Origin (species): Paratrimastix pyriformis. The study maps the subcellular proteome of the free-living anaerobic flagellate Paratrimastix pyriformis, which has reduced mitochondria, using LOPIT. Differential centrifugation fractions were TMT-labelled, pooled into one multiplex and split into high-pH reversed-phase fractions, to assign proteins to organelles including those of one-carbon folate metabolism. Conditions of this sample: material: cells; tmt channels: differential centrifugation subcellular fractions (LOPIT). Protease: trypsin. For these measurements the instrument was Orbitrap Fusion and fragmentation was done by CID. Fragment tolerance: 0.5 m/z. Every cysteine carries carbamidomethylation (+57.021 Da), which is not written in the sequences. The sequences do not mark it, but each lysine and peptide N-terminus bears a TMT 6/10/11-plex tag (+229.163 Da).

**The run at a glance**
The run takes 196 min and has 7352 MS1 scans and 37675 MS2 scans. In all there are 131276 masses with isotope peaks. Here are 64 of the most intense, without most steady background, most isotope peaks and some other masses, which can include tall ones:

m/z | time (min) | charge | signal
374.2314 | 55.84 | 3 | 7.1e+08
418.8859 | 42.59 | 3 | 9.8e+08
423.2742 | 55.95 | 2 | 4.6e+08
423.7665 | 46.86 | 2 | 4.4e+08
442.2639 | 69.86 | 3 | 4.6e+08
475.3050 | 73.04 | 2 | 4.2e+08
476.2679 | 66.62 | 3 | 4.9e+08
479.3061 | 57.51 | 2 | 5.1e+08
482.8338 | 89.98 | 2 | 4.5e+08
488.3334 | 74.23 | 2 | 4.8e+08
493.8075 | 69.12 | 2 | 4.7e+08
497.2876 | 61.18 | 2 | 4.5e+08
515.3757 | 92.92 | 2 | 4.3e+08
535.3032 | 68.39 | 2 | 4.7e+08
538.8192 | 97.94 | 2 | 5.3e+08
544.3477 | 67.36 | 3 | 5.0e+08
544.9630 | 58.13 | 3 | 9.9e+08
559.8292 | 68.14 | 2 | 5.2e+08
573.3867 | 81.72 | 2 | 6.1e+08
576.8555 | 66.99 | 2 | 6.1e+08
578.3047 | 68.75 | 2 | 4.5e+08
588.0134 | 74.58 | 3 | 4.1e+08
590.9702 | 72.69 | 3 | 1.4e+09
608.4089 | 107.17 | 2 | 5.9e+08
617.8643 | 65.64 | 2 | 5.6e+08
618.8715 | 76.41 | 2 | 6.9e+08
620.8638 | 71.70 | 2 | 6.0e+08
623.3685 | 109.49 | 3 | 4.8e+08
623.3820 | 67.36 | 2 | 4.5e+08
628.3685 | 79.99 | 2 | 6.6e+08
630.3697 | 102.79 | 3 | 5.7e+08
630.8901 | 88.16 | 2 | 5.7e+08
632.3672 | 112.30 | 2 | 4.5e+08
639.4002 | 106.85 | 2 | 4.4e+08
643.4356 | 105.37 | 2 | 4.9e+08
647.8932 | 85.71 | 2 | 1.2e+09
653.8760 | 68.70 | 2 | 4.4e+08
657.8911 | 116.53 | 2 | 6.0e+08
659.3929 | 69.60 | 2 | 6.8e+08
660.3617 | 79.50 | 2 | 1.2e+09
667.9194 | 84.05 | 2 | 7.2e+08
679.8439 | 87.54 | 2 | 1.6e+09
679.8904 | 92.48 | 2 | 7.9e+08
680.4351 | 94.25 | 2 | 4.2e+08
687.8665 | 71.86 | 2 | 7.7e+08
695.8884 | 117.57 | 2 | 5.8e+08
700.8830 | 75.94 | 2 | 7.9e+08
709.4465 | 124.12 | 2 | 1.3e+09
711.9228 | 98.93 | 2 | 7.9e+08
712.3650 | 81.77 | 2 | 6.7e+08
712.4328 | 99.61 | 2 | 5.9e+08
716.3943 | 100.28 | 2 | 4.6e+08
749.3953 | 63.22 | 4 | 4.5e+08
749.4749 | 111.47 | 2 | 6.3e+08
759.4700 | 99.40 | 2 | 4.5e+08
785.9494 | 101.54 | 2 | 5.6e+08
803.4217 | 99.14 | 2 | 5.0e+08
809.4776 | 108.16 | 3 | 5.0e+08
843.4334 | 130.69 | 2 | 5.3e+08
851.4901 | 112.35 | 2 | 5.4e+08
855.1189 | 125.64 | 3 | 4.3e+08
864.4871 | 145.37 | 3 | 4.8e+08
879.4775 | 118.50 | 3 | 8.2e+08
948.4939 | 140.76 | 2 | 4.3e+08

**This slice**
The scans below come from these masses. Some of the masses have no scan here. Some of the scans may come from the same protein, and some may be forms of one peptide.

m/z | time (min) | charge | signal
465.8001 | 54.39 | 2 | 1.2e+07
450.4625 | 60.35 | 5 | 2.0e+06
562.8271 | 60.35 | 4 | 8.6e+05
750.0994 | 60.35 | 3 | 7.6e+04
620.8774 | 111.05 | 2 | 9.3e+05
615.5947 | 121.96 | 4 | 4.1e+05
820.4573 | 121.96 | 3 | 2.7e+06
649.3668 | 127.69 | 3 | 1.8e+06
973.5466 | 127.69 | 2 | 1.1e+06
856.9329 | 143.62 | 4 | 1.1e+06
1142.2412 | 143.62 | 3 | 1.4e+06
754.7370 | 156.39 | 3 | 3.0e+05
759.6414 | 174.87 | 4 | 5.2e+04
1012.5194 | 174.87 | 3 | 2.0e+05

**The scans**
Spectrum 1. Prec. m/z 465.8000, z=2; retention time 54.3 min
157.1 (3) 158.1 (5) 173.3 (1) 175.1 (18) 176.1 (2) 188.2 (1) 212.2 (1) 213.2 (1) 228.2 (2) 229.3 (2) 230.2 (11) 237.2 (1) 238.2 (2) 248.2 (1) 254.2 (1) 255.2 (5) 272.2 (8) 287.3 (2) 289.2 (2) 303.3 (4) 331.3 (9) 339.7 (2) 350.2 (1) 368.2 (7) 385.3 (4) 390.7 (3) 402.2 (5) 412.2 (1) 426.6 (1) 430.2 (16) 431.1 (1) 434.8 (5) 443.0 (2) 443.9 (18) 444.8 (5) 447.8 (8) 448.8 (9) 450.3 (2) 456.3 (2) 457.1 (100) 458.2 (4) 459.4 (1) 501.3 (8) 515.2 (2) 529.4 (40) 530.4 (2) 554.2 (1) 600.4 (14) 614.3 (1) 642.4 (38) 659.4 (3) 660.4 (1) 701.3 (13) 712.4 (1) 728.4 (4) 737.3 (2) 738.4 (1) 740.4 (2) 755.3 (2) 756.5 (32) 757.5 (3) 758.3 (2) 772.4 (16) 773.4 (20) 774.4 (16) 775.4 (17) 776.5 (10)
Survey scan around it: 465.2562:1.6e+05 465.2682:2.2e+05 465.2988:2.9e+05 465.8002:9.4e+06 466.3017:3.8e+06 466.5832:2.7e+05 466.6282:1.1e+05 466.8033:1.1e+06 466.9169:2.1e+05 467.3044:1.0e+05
What each peak is: 157.1 (y1-H2O), 158.1 (y1-NH3), 175.1 (y1), 303.3 (a1), 331.3 (y3 or b1), 402.2 (b2), 430.2 (y4), 431.1 (y4 M+1), 457.1 (precursor-H2O^2), 501.3 (b3), 529.4 (y5), 530.4 (y5 M+1), 600.4 (y6 or b4), 756.5 (b6), 757.5 (b6 M+1)
Proposed peptide: TAVVGVR
Est. probability: 0.85
Close rivals: another sequence or form (0.15)
Source protein: TmcB/TmcC TPR repeats domain-containing protein (PAPYR_4876, A0ABQ8UQV4)

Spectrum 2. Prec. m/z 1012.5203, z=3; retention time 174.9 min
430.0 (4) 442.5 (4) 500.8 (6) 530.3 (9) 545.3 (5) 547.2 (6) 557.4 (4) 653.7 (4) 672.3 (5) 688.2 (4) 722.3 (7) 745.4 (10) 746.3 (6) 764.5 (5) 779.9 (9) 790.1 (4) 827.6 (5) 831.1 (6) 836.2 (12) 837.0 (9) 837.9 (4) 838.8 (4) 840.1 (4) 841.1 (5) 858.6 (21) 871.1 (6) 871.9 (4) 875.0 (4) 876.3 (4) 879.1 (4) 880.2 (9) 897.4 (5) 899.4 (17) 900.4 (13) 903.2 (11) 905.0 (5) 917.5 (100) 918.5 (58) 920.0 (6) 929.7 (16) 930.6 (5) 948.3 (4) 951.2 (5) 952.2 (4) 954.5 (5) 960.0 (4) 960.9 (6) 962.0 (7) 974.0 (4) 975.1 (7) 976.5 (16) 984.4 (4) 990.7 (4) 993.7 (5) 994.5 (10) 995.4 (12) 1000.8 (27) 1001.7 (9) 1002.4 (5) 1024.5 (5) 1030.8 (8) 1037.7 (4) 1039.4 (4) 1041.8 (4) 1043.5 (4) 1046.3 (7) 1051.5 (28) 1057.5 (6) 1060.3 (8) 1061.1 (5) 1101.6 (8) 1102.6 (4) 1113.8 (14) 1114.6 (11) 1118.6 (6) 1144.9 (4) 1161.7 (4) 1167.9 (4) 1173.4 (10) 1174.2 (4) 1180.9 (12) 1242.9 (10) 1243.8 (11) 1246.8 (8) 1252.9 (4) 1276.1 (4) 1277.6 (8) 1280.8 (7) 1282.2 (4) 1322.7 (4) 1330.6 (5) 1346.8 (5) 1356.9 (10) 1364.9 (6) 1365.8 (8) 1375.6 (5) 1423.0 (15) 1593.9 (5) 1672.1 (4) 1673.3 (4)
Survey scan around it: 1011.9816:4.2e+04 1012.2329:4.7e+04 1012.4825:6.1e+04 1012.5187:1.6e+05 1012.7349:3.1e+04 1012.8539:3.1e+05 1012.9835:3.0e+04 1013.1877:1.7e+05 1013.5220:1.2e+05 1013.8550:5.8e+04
What each peak is: 530.3 (y5-NH3), 545.3 (b3), 745.4 (b5), 746.3 (b5 M+1), 779.9 (b13^2), 858.6 (b6), 880.2 (b15^2), 899.4 (y9-H2O), 917.5 (y9), 918.5 (y9 M+1), 929.7 (b7), 930.6 (b7 M+1), 994.5 (b17-H2O^2), 1000.8 (b8), 1001.7 (b8 M+1), 1030.8 (y10), 1113.8 (b9), 1114.6 (b9 M+1), 1242.9 (b10), 1277.6 (y12), 1356.9 (b11), 1364.9 (y13), 1365.8 (b25-H2O^2), 1672.1 (b14), 1673.3 (b14 M+1)
Proposed peptide: SLDSIIAALENSDLSCSLPDGTTGTIR
Est. probability: 0.99
Source protein: DEAD-box ATP-dependent RNA helicase 36 (PAPYR_1200, A0ABQ8UUC5)

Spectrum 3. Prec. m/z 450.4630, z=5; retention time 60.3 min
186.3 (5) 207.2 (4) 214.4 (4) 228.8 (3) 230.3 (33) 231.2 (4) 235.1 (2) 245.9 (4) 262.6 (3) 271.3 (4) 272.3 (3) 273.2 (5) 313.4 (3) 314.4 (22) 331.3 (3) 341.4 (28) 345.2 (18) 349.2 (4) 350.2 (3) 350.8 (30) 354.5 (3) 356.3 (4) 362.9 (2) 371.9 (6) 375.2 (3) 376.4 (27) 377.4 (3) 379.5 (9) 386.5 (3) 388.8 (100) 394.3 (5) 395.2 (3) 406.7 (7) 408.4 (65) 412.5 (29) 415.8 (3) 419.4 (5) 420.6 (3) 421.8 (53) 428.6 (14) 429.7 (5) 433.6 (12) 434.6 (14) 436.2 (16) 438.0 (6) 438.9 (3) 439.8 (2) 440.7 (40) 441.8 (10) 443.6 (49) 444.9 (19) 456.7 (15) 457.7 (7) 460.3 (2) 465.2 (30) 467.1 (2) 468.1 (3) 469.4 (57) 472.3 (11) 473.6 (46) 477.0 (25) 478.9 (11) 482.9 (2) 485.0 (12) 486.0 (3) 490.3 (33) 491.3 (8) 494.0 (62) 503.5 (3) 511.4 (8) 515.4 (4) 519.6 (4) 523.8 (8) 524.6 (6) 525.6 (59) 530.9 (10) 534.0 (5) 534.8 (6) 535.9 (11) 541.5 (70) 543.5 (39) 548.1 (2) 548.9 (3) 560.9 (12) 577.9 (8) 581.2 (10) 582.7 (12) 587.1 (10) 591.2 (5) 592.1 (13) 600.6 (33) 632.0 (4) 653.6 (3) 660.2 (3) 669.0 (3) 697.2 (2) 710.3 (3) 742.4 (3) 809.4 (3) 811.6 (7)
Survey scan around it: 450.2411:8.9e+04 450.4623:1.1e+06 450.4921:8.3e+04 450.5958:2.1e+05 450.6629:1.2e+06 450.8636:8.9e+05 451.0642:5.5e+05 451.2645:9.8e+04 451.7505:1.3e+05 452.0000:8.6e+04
What each peak is: 314.4 (y3^2), 345.2 (b1), 376.4 (y1), 377.4 (y1 M+1), 388.8 (b6^3), 408.4 (b3^2), 421.8 (b7^3), 428.6 (y5^2), 456.7 (b4^2), 472.3 (y2-H2O), 478.9 (y10^3), 490.3 (y2), 491.3 (y2 M+1), 494.0 (y6^2), 525.6 (b5^2), 541.5 (b10^3), 543.5 (y7^2), 582.7 (b6^2), 587.1 (b11^3), 600.6 (y8^2), 742.4 (y4)
Proposed peptide: DIKPHNVMIDHNK
Est. probability: 0.99
Source protein: non-specific serine/threonine protein kinase (PAPYR_4333, A0ABQ8UPF8)

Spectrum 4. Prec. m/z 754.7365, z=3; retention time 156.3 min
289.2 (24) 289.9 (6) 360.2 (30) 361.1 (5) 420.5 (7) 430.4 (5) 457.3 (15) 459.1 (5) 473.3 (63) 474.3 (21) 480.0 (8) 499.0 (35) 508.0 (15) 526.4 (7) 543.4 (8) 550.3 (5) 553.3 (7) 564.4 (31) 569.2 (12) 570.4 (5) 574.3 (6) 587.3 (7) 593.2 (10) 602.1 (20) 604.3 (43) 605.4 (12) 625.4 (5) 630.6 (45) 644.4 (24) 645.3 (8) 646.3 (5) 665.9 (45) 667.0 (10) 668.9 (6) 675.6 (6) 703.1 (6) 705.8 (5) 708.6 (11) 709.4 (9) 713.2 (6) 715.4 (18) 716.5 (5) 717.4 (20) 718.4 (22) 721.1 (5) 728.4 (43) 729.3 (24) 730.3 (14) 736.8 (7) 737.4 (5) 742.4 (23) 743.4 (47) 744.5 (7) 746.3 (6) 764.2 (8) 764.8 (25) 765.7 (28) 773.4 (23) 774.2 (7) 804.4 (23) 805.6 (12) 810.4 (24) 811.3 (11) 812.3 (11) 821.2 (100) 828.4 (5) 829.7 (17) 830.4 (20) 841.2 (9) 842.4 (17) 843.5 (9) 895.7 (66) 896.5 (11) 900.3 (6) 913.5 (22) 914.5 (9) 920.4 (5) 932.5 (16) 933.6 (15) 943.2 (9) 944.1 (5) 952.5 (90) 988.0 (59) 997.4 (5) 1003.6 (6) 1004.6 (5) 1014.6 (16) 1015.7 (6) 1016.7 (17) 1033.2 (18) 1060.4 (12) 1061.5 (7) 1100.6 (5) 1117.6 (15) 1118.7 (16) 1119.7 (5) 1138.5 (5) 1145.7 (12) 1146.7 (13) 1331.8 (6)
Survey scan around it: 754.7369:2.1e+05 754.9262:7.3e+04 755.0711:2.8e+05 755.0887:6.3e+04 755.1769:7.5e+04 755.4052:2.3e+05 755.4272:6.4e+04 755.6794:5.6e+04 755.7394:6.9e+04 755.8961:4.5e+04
What each peak is: 289.2 (y2), 360.2 (y3), 361.1 (y3 M+1), 473.3 (y4), 474.3 (y4 M+1), 543.4 (b3), 550.3 (y11-H2O^2), 587.3 (y5-NH3), 602.1 (b9^2), 604.3 (y5), 605.4 (y5 M+1), 630.6 (b10^2), 665.9 (b11^2), 717.4 (y6), 773.4 (b13^2), 804.4 (y7), 805.6 (y7 M+1), 821.2 (b14-H2O^2), 842.4 (b5), 843.5 (b5 M+1), 895.7 (b15^2), 913.5 (b6), 932.5 (y8), 952.5 (y18^2 or b16^2), 988.0 (b17^2), 1003.6 (y9), 1014.6 (b7), 1015.7 (b7 M+1), 1060.4 (y10), 1061.5 (y10 M+1), 1117.6 (y11 or a8), 1145.7 (b8)
Proposed peptide: EALWLATMGGAQSLMLANR
Est. probability: 0.99
Source protein: Guanine deaminase (PAPYR_11697, A0ABQ8U5Z1)

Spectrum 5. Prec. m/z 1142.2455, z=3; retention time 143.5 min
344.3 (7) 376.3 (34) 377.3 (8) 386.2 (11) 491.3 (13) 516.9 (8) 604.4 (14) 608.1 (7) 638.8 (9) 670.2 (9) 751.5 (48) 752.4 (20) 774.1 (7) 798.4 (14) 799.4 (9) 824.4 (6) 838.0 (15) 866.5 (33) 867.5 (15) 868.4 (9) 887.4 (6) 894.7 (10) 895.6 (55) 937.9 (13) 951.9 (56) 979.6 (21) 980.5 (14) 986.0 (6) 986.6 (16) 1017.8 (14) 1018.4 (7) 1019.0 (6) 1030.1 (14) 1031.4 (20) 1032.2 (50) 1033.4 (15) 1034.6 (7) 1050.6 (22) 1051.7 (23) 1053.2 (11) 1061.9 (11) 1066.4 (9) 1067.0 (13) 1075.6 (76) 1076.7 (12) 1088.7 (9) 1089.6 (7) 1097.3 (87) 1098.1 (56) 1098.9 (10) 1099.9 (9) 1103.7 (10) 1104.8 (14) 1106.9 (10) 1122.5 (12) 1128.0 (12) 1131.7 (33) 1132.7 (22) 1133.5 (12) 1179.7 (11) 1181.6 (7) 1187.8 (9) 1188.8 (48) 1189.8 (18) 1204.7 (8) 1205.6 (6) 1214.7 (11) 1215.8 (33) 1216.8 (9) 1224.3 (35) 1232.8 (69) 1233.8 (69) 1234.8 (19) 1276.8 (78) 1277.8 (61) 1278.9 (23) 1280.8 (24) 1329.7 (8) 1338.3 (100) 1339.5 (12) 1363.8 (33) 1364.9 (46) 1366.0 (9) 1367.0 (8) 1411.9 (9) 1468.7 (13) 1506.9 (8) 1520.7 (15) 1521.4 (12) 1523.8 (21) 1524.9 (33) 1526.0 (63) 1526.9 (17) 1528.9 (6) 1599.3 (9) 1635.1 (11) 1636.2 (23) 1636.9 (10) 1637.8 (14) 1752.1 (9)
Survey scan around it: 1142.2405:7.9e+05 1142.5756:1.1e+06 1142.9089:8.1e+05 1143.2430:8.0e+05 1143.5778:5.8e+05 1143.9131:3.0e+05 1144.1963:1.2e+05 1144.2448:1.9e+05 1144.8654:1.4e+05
What each peak is: 376.3 (y1), 377.3 (y1 M+1), 386.2 (b1), 491.3 (y2), 604.4 (y3), 751.5 (y4), 752.4 (y4 M+1), 774.1 (b11^2), 798.4 (b4), 799.4 (b4 M+1), 838.0 (b12^2), 866.5 (y5), 867.5 (y5 M+1), 951.9 (b14^2), 979.6 (y6), 980.5 (y6 M+1), 1050.6 (y7), 1097.3 (y17^2), 1103.7 (a7), 1131.7 (b7), 1132.7 (b7 M+1), 1179.7 (y8), 1204.7 (a8), 1214.7 (b8-H2O or b19-H2O^2), 1232.8 (b8), 1276.8 (y9), 1277.8 (y9 M+1), 1329.7 (b9), 1363.8 (y10), 1506.9 (y11-NH3), 1520.7 (y24^2), 1523.8 (y11), 1528.9 (b11-H2O)
Proposed peptide: RPWESFVTPGCQNLCSPEALDFLDK
Est. probability: 0.99
Source protein: non-specific serine/threonine protein kinase (PAPYR_4333, A0ABQ8UPF8)

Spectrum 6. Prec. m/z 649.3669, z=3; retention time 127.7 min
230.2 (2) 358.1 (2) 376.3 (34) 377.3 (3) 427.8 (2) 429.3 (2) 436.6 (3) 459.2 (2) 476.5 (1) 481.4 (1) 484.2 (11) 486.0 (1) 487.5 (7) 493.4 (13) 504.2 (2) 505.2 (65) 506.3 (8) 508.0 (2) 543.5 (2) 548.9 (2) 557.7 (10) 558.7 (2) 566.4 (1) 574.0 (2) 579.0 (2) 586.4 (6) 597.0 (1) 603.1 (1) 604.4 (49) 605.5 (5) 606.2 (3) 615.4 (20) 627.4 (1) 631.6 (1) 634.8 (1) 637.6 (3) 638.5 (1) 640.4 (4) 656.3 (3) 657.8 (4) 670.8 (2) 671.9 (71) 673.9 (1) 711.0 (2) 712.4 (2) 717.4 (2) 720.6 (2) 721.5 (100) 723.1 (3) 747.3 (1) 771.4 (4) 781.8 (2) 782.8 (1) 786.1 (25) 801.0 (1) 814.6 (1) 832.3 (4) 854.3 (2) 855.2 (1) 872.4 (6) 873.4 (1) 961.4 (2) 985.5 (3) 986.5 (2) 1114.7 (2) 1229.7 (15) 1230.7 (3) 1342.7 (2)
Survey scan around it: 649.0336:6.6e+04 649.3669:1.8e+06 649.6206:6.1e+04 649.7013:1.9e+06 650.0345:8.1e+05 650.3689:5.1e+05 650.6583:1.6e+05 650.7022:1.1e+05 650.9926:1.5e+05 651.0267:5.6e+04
What each peak is: 376.3 (y1), 377.3 (y1 M+1), 427.8 (b7-H2O^2), 436.6 (b7^2), 484.2 (b8-H2O^2), 493.4 (b8^2), 505.2 (y2), 506.3 (y2 M+1), 557.7 (b9^2), 586.4 (y3-H2O), 604.4 (y3), 605.5 (y3 M+1), 606.2 (b10-H2O^2), 615.4 (b10^2), 656.3 (b5), 671.9 (b11^2), 717.4 (y4), 721.5 (b12^2), 771.4 (b6), 786.1 (b13^2), 832.3 (y5), 872.4 (b7), 873.4 (b7 M+1), 961.4 (y6), 985.5 (b8), 986.5 (b8 M+1), 1229.7 (b10), 1230.7 (b10 M+1), 1342.7 (b11)
Proposed peptide: AQGGLDTLEDIVEK
Est. probability: 0.99
Source protein: Guanine deaminase (PAPYR_11697, A0ABQ8U5Z1)

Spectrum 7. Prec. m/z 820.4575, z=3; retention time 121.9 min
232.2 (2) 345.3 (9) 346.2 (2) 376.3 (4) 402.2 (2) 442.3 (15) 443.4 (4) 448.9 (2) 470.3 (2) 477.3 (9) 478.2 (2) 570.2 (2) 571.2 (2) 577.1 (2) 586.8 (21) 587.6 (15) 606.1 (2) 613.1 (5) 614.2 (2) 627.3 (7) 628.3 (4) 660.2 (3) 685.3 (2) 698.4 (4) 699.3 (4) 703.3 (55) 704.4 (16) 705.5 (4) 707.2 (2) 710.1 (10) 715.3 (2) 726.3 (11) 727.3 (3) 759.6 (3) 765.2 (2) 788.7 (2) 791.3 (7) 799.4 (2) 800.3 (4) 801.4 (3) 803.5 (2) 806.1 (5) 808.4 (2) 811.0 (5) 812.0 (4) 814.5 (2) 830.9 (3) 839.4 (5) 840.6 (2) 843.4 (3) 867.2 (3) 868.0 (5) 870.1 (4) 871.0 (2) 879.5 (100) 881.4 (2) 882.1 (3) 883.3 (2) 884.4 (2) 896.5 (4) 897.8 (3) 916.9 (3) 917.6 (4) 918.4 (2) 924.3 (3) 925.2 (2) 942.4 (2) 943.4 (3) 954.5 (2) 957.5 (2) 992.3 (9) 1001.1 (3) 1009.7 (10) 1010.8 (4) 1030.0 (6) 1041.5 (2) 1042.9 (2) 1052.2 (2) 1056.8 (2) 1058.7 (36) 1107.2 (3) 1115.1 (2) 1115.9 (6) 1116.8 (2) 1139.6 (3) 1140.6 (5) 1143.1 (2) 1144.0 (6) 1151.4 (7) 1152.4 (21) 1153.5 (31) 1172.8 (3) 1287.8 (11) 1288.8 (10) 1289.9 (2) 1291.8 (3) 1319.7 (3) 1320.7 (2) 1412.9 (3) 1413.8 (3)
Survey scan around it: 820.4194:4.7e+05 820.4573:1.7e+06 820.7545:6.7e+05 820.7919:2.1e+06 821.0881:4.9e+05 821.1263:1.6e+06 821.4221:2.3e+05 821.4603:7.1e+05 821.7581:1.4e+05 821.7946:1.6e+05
What each peak is: 345.3 (b1), 376.3 (y1), 402.2 (b2), 477.3 (y2), 478.2 (y2 M+1), 586.8 (b9^2 or y8^2), 703.3 (y4), 704.4 (y4 M+1), 726.3 (b5 or y10^2), 811.0 (y12^2), 839.4 (b6), 840.6 (b6 M+1), 879.5 (b14^2 or b7-NH3), 896.5 (b7), 924.3 (y14^2), 992.3 (b16^2), 1009.7 (b8), 1010.8 (b8 M+1), 1287.8 (y9 or b10)
Proposed peptide: DGPNIIGLYDVVRDPETK
Est. probability: 0.99
Source protein: non-specific serine/threonine protein kinase (PAPYR_4333, A0ABQ8UPF8)

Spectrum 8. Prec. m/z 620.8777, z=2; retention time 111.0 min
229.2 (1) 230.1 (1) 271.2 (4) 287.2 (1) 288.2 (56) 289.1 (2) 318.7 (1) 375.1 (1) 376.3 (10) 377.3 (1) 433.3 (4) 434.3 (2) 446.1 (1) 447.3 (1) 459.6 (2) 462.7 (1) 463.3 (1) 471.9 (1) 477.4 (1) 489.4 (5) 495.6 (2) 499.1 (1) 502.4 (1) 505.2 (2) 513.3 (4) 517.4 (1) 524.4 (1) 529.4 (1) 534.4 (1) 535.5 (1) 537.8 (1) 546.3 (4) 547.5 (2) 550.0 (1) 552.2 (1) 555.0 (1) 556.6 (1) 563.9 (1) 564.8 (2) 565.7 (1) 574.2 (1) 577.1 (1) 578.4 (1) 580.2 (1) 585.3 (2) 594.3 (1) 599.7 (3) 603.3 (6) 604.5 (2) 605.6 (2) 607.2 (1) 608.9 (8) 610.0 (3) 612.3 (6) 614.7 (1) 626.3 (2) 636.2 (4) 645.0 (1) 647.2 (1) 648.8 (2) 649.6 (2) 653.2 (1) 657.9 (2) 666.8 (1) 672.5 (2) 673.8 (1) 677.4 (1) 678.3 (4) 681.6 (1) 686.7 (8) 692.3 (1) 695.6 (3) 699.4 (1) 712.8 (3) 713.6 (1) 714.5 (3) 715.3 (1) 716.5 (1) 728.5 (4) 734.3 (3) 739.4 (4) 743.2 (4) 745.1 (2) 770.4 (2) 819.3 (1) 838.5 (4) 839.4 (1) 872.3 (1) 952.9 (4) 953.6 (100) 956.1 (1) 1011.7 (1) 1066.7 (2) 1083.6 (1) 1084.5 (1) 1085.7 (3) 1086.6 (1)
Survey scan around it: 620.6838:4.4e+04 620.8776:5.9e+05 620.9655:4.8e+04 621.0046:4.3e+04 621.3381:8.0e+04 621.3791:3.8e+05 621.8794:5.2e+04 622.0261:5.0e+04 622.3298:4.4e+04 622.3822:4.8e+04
What each peak is: 271.2 (y2-NH3), 288.2 (y2), 513.3 (b3), 626.3 (b4), 728.5 (y6), 739.4 (b5), 838.5 (b6), 839.4 (b6 M+1), 953.6 (b7), 1066.7 (b8)
Proposed peptide: GPELLVDLR
Est. probability: 0.90
Source protein: non-specific serine/threonine protein kinase (PAPYR_4333, A0ABQ8UPF8)

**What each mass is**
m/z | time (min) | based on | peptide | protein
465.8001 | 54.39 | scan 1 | TAVVGVR | TmcB/TmcC TPR repeats domain-containing protein (A0ABQ8UQV4)
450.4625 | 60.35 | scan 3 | DIKPHNVMIDHNK | non-specific serine/threonine protein kinase (A0ABQ8UPF8)
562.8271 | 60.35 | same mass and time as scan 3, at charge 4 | DIKPHNVMIDHNK | non-specific serine/threonine protein kinase (A0ABQ8UPF8)
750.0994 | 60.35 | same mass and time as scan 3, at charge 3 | DIKPHNVMIDHNK | non-specific serine/threonine protein kinase (A0ABQ8UPF8)
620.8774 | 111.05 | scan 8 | GPELLVDLR | non-specific serine/threonine protein kinase (A0ABQ8UPF8)
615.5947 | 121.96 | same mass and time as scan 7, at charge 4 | DGPNIIGLYDVVRDPETK | non-specific serine/threonine protein kinase (A0ABQ8UPF8)
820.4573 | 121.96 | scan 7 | DGPNIIGLYDVVRDPETK | non-specific serine/threonine protein kinase (A0ABQ8UPF8)
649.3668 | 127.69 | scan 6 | AQGGLDTLEDIVEK | Guanine deaminase (A0ABQ8U5Z1)
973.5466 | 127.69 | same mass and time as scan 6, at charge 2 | AQGGLDTLEDIVEK | Guanine deaminase (A0ABQ8U5Z1)
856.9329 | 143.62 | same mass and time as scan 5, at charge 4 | RPWESFVTPGCQNLCSPEALDFLDK | non-specific serine/threonine protein kinase (A0ABQ8UPF8)
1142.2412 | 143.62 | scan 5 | RPWESFVTPGCQNLCSPEALDFLDK | non-specific serine/threonine protein kinase (A0ABQ8UPF8)
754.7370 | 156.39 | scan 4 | EALWLATMGGAQSLMLANR | Guanine deaminase (A0ABQ8U5Z1)
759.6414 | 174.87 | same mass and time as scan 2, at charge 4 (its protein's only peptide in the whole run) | SLDSIIAALENSDLSCSLPDGTTGTIR | DEAD-box ATP-dependent RNA helicase 36 (A0ABQ8UUC5) (rests on one peptide)
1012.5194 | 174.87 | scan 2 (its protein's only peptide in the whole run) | SLDSIIAALENSDLSCSLPDGTTGTIR | DEAD-box ATP-dependent RNA helicase 36 (A0ABQ8UUC5) (rests on one peptide)

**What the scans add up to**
- Scans 3, 5, 7 and 8: 4 peptides of non-specific serine/threonine protein kinase (PAPYR_4333, A0ABQ8UPF8). These scans cover residues 107-124, 173-185, 216-224 and 293-317 of its 420 residues.
- Scans 4 and 6: 2 peptides of Guanine deaminase (PAPYR_11697, A0ABQ8U5Z1). These scans cover residues 392-410 and 449-462 of its 492 residues.